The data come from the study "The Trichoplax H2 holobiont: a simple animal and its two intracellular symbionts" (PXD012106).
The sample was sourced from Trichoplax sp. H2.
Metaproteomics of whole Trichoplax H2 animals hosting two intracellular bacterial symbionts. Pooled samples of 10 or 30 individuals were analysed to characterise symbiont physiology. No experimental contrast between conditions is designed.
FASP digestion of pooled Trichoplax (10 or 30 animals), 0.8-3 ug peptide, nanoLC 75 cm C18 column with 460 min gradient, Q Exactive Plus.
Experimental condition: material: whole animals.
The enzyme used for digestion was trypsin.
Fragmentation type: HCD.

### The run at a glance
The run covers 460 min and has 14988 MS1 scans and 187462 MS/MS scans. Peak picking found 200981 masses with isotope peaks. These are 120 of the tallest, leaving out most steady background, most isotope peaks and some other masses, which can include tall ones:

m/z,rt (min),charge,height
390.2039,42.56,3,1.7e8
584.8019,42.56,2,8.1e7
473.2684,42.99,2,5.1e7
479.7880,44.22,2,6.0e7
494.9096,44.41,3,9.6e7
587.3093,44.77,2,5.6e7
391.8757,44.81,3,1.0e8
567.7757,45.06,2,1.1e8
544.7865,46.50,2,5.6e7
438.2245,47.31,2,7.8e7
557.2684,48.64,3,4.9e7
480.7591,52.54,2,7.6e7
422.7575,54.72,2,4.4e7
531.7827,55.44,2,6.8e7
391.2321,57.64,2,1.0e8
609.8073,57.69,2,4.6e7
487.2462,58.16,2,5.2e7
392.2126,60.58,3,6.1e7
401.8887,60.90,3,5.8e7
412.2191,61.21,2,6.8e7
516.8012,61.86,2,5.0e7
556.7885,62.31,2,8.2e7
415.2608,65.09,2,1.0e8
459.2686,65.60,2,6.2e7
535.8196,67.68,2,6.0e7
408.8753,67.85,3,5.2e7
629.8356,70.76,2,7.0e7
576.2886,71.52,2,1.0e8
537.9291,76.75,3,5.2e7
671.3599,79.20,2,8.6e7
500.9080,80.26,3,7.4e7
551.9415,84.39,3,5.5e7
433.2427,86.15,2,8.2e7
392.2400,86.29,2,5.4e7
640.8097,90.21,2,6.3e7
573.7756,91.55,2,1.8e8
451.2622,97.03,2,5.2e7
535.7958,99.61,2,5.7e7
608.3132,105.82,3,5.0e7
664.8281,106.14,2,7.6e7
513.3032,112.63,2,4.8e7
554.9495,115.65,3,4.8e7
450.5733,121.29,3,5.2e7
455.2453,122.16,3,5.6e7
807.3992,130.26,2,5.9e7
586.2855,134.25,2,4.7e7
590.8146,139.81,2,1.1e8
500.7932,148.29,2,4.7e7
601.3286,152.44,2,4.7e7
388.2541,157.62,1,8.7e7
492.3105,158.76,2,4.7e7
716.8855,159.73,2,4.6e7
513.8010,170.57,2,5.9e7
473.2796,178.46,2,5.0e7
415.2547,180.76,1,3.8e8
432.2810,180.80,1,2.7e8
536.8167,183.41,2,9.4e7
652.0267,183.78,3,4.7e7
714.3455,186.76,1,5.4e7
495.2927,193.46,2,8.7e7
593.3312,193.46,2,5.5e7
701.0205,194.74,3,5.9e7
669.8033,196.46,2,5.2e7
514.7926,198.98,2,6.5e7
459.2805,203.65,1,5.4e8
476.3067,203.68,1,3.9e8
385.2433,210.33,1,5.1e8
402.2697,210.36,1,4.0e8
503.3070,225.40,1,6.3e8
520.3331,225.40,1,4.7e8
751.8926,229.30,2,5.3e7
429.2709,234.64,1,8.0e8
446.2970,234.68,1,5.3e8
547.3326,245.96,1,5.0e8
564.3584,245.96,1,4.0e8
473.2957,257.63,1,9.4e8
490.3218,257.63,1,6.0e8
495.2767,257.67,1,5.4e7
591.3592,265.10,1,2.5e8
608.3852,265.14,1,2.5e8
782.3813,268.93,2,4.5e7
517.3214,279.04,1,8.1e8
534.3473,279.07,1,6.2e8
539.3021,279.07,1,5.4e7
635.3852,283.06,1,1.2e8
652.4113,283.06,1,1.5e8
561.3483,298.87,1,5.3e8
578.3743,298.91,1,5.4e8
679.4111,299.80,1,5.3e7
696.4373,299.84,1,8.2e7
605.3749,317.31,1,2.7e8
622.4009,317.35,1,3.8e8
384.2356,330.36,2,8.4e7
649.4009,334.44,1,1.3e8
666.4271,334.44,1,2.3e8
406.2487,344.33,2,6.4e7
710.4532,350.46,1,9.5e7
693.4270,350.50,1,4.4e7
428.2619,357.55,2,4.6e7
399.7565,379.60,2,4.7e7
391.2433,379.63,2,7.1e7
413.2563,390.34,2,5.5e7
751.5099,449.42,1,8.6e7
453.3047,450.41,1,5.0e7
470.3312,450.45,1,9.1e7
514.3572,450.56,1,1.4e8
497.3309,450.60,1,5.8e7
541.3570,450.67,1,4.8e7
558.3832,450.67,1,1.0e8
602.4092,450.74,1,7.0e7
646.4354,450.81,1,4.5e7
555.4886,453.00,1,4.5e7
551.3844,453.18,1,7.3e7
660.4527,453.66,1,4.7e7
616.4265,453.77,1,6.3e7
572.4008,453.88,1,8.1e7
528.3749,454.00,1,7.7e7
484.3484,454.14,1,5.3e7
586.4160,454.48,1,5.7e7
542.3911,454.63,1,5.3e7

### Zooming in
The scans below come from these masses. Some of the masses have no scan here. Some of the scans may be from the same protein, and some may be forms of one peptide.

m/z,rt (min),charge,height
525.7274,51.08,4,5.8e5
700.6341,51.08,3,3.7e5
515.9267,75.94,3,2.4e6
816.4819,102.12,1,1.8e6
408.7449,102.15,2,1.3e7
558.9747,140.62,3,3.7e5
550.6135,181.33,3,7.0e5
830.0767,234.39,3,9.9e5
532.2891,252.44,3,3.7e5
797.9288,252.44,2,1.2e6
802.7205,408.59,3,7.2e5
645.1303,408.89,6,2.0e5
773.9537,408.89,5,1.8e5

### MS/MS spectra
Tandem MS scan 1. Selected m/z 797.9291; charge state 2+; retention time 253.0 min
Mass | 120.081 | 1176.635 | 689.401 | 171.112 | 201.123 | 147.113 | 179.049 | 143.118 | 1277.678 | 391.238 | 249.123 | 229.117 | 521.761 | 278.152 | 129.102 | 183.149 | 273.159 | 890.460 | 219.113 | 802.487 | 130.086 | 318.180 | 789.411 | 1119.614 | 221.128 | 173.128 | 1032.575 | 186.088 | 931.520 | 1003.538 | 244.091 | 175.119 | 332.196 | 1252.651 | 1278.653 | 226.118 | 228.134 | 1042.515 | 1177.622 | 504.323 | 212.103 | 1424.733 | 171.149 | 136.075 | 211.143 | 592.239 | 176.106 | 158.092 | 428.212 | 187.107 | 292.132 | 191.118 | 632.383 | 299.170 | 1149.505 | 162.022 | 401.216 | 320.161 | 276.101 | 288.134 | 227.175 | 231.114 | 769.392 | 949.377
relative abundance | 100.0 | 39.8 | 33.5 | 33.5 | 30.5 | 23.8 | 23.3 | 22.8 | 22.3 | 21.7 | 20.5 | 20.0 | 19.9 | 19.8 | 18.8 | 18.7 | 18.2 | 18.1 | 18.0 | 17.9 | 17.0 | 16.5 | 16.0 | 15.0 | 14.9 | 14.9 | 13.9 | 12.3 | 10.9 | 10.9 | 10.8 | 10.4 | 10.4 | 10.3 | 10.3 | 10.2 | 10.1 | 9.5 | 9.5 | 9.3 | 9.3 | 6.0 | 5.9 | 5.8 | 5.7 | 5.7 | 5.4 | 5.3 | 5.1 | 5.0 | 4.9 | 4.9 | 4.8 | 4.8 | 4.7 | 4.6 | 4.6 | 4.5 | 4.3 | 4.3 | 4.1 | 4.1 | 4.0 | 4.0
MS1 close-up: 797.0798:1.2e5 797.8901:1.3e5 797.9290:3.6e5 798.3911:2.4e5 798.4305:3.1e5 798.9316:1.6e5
Sequences that fit:
1. VAFTGSTEVGKIIMAA: 99%
Protein: Aldehyde dehydrogenase domain-containing protein (TRIADDRAFT_37388, B3RSM8, Trichoplax adhaerens)
Fragment matches:
292.13  y3
802.49  y8
931.52  y9
1032.58  y10
1119.61  y11
1176.64  y12
1277.68  y13
1424.73  y14
171.11  b2
318.18  b3
401.22  b4-H2O
143.12  a2
789.41  precursor-NH3++
320.16  internal AFT
120.08  imm F

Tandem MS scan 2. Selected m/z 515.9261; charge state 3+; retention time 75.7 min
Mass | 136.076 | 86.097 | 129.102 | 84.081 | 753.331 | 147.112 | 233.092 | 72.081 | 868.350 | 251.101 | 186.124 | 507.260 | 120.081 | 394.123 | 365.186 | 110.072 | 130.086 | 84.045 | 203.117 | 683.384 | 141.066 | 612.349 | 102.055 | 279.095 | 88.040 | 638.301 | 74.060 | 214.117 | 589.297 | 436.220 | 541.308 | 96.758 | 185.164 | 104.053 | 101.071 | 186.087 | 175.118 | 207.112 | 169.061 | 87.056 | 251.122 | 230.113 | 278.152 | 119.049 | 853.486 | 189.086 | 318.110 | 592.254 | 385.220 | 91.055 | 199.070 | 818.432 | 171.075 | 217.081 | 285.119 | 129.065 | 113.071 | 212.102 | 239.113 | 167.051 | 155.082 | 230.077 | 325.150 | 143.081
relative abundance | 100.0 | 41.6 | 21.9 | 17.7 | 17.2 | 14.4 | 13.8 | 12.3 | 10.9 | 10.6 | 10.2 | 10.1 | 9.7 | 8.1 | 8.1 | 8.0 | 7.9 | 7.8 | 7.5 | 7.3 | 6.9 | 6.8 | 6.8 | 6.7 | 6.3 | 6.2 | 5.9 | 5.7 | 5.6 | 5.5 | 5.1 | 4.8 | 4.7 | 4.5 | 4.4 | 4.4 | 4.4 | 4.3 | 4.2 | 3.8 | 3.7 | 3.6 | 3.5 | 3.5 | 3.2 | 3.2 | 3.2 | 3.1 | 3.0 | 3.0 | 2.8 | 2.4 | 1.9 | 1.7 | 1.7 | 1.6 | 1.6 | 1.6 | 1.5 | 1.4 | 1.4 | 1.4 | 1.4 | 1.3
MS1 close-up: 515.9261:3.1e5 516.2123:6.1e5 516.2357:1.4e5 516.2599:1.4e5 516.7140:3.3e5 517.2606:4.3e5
Sequences that fit:
1. ANDTQYGLAAGVHTK: 99%
Protein: Aldehyde dehydrogenase domain-containing protein (TRIADDRAFT_37388, B3RSM8, Trichoplax adhaerens)
Fragment matches:
147.11  y1
74.06  y1++
385.22  y3
541.31  y5
612.35  y6
683.38  y7
853.49  y9
186.09  b2
129.10  y1-H2O
130.09  y1-NH3
169.06  b2-NH3
129.07  internal AG
143.08  internal AA
189.09  internal DT-CO
199.07  internal DT-H2O
212.10  internal TQ-H2O
217.08  internal DT
230.08  internal ND
230.11  internal TQ
239.11  internal HT
72.08  imm V
84.05  imm Q-NH3
84.08  imm K-NH3
86.10  imm L/I
87.06  imm N
88.04  imm D
101.07  imm Q
110.07  imm H
136.08  imm Y
Further peaks fit a co-eluting peptide: YDDMAASMK (2+), giving y2 278.15, y3 365.19, b3 394.12, y4 436.22, y5 507.26, y6 638.30, y7 753.33, y8 868.35

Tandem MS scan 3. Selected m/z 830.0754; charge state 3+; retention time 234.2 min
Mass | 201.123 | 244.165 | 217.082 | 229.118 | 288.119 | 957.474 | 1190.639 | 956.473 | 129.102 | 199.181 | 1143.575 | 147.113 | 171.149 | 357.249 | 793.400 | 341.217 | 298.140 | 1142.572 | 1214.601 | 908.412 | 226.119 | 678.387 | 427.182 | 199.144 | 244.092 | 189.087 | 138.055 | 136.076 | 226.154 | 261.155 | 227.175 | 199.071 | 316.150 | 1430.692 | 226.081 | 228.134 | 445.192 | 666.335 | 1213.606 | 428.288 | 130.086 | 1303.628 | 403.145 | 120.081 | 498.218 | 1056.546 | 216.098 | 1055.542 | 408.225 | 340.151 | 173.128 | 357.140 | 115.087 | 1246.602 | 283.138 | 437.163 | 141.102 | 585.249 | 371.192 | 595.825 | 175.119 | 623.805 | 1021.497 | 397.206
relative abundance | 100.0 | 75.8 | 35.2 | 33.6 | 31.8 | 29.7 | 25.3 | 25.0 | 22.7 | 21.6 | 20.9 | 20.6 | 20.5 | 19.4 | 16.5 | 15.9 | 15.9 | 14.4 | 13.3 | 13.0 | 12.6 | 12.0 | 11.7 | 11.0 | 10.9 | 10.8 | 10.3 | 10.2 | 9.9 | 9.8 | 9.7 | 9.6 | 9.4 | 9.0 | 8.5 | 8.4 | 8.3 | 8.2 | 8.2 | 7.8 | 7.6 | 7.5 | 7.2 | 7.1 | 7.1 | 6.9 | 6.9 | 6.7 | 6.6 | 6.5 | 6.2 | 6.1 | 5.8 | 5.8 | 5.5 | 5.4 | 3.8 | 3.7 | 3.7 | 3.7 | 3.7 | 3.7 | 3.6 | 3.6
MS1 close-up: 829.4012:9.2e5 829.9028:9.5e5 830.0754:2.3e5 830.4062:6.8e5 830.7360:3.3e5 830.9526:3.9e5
Sequences that fit:
1. VVGDPFTNVQQGPQIDQEQFNK: 90%
Protein: Aldehyde dehydrogenase domain-containing protein (TRIADDRAFT_37388, B3RSM8, Trichoplax adhaerens)
Fragment matches:
147.11  y1
261.16  y2
408.23  y3
908.41  y7
1021.50  y8
1246.60  y10
623.81  y10++
1303.63  y11
199.14  b2
371.19  b4
129.10  y1-H2O
130.09  y1-NH3
171.15  a2
120.08  imm F
Further peaks fit a co-eluting peptide: DISEASVYDSYALPK (2+), giving b2 229.12, y2 244.17, b3 316.15, y3 357.25, y4 428.29, b4 445.19, y6 678.39, y8 956.47, y9 1055.54, y10 1142.57, y11 1213.61

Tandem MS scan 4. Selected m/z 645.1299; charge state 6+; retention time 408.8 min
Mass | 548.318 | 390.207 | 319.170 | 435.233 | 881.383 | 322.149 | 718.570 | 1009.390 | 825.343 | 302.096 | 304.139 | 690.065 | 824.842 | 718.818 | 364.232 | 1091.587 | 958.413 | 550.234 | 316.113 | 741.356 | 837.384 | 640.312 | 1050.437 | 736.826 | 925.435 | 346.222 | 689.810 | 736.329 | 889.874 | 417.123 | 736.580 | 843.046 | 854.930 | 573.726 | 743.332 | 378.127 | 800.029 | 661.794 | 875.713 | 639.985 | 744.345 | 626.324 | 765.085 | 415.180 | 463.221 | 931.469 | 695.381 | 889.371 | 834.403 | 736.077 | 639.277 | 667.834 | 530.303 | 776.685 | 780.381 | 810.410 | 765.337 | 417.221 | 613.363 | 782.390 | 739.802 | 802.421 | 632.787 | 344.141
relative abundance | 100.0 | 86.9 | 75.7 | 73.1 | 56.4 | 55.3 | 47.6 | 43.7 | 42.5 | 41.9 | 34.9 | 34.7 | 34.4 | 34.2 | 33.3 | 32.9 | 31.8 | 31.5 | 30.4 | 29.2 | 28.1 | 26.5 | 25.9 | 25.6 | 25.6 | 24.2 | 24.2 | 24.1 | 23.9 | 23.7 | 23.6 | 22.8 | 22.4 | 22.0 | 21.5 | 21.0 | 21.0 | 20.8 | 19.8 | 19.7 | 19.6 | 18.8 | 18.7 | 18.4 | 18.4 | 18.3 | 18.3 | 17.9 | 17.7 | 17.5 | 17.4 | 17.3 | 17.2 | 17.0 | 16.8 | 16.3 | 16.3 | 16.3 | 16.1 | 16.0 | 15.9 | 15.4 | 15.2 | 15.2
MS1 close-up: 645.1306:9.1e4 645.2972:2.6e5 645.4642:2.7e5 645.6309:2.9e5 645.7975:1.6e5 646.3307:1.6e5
Sequences that fit:
1. SPHIIFDDADIDEAVKNAHEGLFANHGQNC(cam)C(cam)AGSR: 99%
Protein: Aldehyde dehydrogenase domain-containing protein (TRIADDRAFT_37388, B3RSM8, Trichoplax adhaerens)
Fragment matches:
319.17  y3
390.21  y4
550.23  y5
1009.39  y9
573.73  y10++
739.80  y13++
824.84  y15++
889.37  y16++
1050.44  y19++
743.33  y20+++
800.03  y22+++
843.05  y23+++
881.38  y24+++
322.15  b3
435.23  b4
548.32  b5
695.38  b6
810.41  b7
925.44  b8
463.22  b8++
304.14  b3-H2O
417.22  b4-H2O
530.30  b5-H2O
302.10  internal DDA
316.11  internal DEA
344.14  internal DID
364.23  internal HII
378.13  internal FDD
415.18  internal DADI
417.12  internal DDAD
825.34  y15++ isotope
889.87  y16++ isotope

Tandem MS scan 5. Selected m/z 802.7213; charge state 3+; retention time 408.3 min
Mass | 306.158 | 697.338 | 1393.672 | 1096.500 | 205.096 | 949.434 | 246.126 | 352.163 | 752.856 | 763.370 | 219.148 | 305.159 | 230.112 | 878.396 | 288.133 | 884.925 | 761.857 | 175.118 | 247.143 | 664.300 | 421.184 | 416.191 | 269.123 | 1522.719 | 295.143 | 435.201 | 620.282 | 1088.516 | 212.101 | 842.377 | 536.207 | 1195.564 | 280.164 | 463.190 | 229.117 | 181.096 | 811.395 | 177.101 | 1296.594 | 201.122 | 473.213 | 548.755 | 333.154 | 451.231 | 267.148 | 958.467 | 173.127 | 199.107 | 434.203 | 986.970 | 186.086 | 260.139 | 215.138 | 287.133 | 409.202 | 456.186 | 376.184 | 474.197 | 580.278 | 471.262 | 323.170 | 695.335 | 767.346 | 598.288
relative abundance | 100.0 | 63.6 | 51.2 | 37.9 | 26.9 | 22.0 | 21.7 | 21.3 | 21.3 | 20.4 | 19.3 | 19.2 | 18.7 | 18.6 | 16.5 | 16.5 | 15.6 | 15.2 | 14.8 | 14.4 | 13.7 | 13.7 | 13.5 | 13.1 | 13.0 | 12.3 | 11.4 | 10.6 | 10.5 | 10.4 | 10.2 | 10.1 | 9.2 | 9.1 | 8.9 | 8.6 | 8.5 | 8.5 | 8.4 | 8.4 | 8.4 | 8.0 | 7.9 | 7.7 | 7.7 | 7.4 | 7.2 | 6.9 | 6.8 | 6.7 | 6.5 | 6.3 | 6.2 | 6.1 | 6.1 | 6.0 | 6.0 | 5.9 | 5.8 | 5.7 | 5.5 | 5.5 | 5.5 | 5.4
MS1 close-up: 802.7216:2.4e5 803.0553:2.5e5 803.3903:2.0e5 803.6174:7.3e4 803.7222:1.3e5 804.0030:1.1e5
Sequences that fit:
1. FGTQGFFVEPTVFADVKDDMR: 99%
Protein: Aldehyde dehydrogenase domain-containing protein (TRIADDRAFT_37388, B3RSM8, Trichoplax adhaerens)
Fragment matches:
175.12  y1
306.16  y2
421.18  y3
536.21  y4
664.30  y5
763.37  y6
878.40  y7
949.43  y8
1096.50  y9
548.76  y9++
1195.56  y10
598.29  y10++
1296.59  y11
1393.67  y12
697.34  y12++
1522.72  y13
761.86  y13++
811.40  y14++
884.93  y15++
958.47  y16++
986.97  y17++
205.10  b2
434.20  b4
752.86  y13-H2O++
288.13  b3-H2O
416.19  b4-H2O
473.21  b5-H2O
474.20  b5-NH3
620.28  b6-H2O
767.35  b7-H2O
177.10  a2
173.13  internal TV-CO
181.10  internal PT-H2O
186.09  internal QG
199.11  internal PT
201.12  internal TV
212.10  internal TQ-H2O
219.15  internal FV-CO
229.12  internal VE
230.11  internal TQ
247.14  internal FV
267.15  internal FF-CO
269.12  internal GTQ-H2O
287.13  internal GTQ
295.14  internal FF
333.15  internal QGF
352.16  internal GFF
376.18  internal FVE
451.23  internal GFFV

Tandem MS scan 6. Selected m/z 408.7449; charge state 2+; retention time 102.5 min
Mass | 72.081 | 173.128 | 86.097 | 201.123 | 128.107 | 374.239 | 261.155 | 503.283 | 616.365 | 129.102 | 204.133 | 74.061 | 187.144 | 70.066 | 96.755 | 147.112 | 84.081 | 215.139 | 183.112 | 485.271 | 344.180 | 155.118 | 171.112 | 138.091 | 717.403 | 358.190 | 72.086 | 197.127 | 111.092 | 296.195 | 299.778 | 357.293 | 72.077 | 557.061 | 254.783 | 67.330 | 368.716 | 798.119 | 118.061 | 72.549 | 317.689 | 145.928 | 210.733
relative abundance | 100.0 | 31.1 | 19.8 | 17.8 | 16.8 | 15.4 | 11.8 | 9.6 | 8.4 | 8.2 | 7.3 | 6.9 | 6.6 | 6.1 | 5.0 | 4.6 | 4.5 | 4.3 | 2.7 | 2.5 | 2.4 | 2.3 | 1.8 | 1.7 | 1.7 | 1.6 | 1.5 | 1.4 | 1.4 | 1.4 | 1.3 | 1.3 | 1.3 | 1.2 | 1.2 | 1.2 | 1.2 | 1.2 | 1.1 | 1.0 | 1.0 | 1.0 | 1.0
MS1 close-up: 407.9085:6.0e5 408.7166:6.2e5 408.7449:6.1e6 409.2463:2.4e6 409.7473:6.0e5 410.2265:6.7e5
Sequences that fit:
1. VTLELGGK: 90%
2. ISLELGGK: 10%
Different peptides fit this precursor.
Protein: Aldehyde dehydrogenase domain-containing protein (TRIADDRAFT_37388, B3RSM8, Trichoplax adhaerens)
Fragment matches (first sequence):
147.11  y1
204.13  y2
261.16  y3
374.24  y4
503.28  y5
616.37  y6
201.12  b2
129.10  y1-H2O
485.27  y5-H2O
183.11  b2-H2O
296.20  b3-H2O
173.13  a2
171.11  internal LG
187.14  internal TL-CO
197.13  internal TL-H2O
215.14  internal TL
344.18  internal TLE
72.08  imm V
74.06  imm T
84.08  imm K-NH3
86.10  imm L/I

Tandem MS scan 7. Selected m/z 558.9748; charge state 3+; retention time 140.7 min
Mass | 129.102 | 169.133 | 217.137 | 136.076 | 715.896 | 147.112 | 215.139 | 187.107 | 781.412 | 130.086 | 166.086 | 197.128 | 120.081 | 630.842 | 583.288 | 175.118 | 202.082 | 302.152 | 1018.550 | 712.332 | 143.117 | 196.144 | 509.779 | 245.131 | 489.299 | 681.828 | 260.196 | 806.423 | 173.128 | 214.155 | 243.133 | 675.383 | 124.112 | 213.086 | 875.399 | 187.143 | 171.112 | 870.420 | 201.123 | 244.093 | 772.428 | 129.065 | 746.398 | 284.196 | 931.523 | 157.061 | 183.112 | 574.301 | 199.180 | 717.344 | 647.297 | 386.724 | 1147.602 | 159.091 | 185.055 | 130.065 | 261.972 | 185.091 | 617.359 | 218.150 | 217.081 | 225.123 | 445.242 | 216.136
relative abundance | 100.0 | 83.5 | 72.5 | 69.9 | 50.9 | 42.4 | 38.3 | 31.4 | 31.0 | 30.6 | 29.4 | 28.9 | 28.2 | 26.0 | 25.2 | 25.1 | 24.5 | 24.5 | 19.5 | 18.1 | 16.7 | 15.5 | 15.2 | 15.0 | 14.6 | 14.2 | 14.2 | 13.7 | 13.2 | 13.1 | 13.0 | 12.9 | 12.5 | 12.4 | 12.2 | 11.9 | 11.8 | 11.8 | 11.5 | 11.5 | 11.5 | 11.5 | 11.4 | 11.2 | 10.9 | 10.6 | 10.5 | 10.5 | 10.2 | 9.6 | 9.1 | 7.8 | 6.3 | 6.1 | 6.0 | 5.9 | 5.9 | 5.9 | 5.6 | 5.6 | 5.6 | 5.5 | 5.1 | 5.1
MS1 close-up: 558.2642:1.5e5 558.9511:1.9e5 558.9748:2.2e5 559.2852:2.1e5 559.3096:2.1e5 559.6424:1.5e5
Sequences that fit:
1. IMGLIESGKEQGATLK: 99%
Protein: Aldehyde dehydrogenase domain-containing protein (TRIADDRAFT_37388, B3RSM8, Trichoplax adhaerens)
Fragment matches:
147.11  y1
260.20  y2
489.30  y5
617.36  y6
746.40  y7
931.52  y9
1018.55  y10
509.78  y10++
1147.60  y11
574.30  y11++
630.84  y12++
715.90  y14++
781.41  y15++
245.13  b2
302.15  b3
129.10  y1-H2O
130.09  y1-NH3
217.14  a2
284.20  internal GLI

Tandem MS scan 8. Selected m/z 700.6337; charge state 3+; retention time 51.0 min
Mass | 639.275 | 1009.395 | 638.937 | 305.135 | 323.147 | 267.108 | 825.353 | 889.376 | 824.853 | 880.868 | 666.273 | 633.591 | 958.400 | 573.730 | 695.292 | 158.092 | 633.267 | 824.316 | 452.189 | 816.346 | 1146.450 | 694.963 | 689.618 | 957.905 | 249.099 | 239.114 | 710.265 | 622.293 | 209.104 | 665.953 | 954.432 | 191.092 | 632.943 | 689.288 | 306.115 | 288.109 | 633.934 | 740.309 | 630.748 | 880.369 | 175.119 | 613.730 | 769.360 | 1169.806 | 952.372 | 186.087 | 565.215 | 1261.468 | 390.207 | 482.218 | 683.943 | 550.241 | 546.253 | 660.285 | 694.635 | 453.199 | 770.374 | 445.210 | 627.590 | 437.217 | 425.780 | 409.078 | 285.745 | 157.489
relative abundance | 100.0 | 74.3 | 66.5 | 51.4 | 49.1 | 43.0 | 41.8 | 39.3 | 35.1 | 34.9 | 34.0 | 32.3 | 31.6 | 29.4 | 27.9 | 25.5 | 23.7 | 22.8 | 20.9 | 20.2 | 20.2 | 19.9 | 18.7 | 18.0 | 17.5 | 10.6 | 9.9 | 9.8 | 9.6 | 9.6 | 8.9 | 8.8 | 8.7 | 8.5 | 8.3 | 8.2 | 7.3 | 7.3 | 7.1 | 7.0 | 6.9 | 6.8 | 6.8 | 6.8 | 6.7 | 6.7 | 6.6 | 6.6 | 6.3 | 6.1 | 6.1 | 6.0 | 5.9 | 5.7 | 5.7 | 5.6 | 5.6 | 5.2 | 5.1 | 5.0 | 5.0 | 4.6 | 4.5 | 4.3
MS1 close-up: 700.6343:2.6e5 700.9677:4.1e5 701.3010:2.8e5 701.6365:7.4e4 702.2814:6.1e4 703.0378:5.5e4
Against scan 4, the neutral mass is about 1765.86 Da lighter. Recurring here: scan 4's y4, y5, y9, y10++, y15++ and y16++.
Sequences that fit:
1. NAHEGLFANHGQNC(cam)C(cam)AGSR: 99%
Protein: Aldehyde dehydrogenase domain-containing protein (TRIADDRAFT_37388, B3RSM8, Trichoplax adhaerens)
Fragment matches:
175.12  y1
390.21  y4
550.24  y5
710.27  y6
824.32  y7
952.37  y8
1009.40  y9
1146.45  y10
573.73  y10++
630.75  y11++
666.27  y12++
824.85  y15++
889.38  y16++
957.91  y17++
638.94  y17+++
186.09  b2
323.15  b3
452.19  b4
622.29  b6
769.36  b7
954.43  b9
546.25  b10++
267.11  y5-NH3++
565.22  y10-NH3++
816.35  y15-NH3++
880.37  y16-H2O++
880.87  y16-NH3++
305.14  b3-H2O
306.12  b3-NH3
158.09  a2
694.64  precursor-H2O+++
694.96  precursor-NH3+++
209.10  internal AH
437.22  internal HEGL
639.28  y17+++ isotope
695.29  precursor-NH3+++ isotope
825.35  y15++ isotope
958.40  y17++ isotope

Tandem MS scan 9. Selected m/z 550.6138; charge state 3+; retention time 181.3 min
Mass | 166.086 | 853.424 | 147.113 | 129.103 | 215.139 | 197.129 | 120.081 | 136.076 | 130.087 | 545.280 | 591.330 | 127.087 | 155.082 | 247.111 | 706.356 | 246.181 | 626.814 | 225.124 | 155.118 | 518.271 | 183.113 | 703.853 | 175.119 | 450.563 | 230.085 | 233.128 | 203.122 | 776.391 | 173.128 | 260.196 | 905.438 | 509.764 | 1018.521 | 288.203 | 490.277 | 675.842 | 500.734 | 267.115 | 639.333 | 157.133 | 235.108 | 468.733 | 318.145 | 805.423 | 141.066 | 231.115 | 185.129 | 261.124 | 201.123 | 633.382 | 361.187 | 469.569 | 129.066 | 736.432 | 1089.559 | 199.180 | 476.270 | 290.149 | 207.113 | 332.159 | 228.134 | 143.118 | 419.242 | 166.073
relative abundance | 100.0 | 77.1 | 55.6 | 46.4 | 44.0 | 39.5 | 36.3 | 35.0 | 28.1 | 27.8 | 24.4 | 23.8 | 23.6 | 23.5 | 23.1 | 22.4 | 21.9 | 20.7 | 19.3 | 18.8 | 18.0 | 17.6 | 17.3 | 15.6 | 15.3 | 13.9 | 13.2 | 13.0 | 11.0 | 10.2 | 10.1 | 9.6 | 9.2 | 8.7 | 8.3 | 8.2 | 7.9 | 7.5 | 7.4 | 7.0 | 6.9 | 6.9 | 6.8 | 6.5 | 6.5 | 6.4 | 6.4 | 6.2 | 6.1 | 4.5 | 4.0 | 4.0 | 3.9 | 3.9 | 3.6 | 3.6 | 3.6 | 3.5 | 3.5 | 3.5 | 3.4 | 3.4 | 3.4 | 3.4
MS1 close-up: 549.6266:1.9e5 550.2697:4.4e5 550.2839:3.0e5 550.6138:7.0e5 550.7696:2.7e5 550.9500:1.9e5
Sequences that fit:
1. ELGPYALEHYTEVK selected as M+1: 99%
Protein: Aldehyde dehydrogenase domain-containing protein (TRIADDRAFT_37388, B3RSM8, Trichoplax adhaerens)
Fragment matches:
147.11  y1
246.18  y2
476.27  y4
639.33  y5
776.39  y6
905.44  y7
1018.52  y8
509.76  y8++
1089.56  y9
545.28  y9++
626.81  y10++
450.56  y11+++
703.85  y12++
469.57  y12+++
129.10  y1-H2O
130.09  y1-NH3
225.12  b2-H2O
215.14  a2
318.15  internal GPY
332.16  internal PYA
136.08  imm Y

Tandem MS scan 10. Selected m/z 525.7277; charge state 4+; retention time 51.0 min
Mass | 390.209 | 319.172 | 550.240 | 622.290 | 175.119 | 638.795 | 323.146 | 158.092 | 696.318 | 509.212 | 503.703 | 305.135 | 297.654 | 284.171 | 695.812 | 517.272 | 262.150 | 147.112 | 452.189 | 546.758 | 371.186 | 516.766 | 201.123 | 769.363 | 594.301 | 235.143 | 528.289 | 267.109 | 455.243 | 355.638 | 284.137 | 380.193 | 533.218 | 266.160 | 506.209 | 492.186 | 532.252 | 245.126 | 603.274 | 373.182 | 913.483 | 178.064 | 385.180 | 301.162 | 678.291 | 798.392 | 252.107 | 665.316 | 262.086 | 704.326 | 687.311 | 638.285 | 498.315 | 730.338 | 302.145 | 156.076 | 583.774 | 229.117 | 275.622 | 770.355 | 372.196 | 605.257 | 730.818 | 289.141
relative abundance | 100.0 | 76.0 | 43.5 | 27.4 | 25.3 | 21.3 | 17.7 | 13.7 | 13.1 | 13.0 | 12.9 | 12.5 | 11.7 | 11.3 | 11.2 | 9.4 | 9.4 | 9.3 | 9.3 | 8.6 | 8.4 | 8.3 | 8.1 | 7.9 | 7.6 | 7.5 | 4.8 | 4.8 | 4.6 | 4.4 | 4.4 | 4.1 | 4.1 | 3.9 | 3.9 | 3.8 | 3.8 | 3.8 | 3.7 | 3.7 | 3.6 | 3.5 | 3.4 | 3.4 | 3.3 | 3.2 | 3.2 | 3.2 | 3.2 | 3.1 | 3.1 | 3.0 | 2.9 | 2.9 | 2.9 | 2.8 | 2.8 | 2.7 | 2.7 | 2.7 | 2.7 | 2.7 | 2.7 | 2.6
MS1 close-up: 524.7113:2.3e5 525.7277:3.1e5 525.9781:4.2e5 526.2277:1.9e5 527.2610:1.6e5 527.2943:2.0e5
Same neutral mass as scan 8, in a different charge state and at about the same time. Shared peaks include that scan's b3, b4, b6, b7, y1, y4 and y5.
Sequences that fit:
1. NAHEGLFANHGQNC(cam)C(cam)AGSR: 99%
Protein: Aldehyde dehydrogenase domain-containing protein (TRIADDRAFT_37388, B3RSM8, Trichoplax adhaerens)
Fragment matches:
175.12  y1
262.15  y2
319.17  y3
390.21  y4
550.24  y5
275.62  y5++
355.64  y6++
323.15  b3
452.19  b4
509.21  b5
622.29  b6
769.36  b7
385.18  b7++
638.80  b12++
695.81  b13++
245.13  y2-NH3
301.16  y3-H2O
302.15  y3-NH3
372.20  y4-H2O
373.18  y4-NH3
533.22  y5-NH3
267.11  y5-NH3++
305.14  b3-H2O
492.19  b5-NH3
158.09  a2
594.30  a6
252.11  internal NH
696.32  b13++ isotope

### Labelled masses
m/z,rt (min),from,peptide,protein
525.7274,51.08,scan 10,NAHEGLFANHGQNC(cam)C(cam)AGSR,Aldehyde dehydrogenase domain-containing protein (B3RSM8)
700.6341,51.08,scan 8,NAHEGLFANHGQNC(cam)C(cam)AGSR,Aldehyde dehydrogenase domain-containing protein (B3RSM8)
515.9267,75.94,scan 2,ANDTQYGLAAGVHTK,Aldehyde dehydrogenase domain-containing protein (B3RSM8)
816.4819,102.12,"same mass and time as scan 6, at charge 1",VTLELGGK,Aldehyde dehydrogenase domain-containing protein (B3RSM8)
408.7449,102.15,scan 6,VTLELGGK,Aldehyde dehydrogenase domain-containing protein (B3RSM8)
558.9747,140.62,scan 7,IMGLIESGKEQGATLK,Aldehyde dehydrogenase domain-containing protein (B3RSM8)
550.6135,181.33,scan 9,ELGPYALEHYTEVK selected as M+1,Aldehyde dehydrogenase domain-containing protein (B3RSM8)
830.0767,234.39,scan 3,VVGDPFTNVQQGPQIDQEQFNK,Aldehyde dehydrogenase domain-containing protein (B3RSM8)
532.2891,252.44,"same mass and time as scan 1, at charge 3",VAFTGSTEVGKIIMAA,Aldehyde dehydrogenase domain-containing protein (B3RSM8)
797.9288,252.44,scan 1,VAFTGSTEVGKIIMAA,Aldehyde dehydrogenase domain-containing protein (B3RSM8)
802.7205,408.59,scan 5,FGTQGFFVEPTVFADVKDDMR,Aldehyde dehydrogenase domain-containing protein (B3RSM8)
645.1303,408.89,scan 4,SPHIIFDDADIDEAVKNAHEGLFANHGQNC(cam)C(cam)AGSR,Aldehyde dehydrogenase domain-containing protein (B3RSM8)
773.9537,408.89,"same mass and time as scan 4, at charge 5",SPHIIFDDADIDEAVKNAHEGLFANHGQNC(cam)C(cam)AGSR,Aldehyde dehydrogenase domain-containing protein (B3RSM8)

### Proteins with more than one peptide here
- Scans 1, 2, 3, 4, 5, 6, 7, 8, 9 and 10: 9 peptides of Aldehyde dehydrogenase domain-containing protein (TRIADDRAFT_37388, B3RSM8, Trichoplax adhaerens). These scans cover residues 235-250, 259-301, 324-361, 367-387, 413-427 and 469-482 of its 494 residues.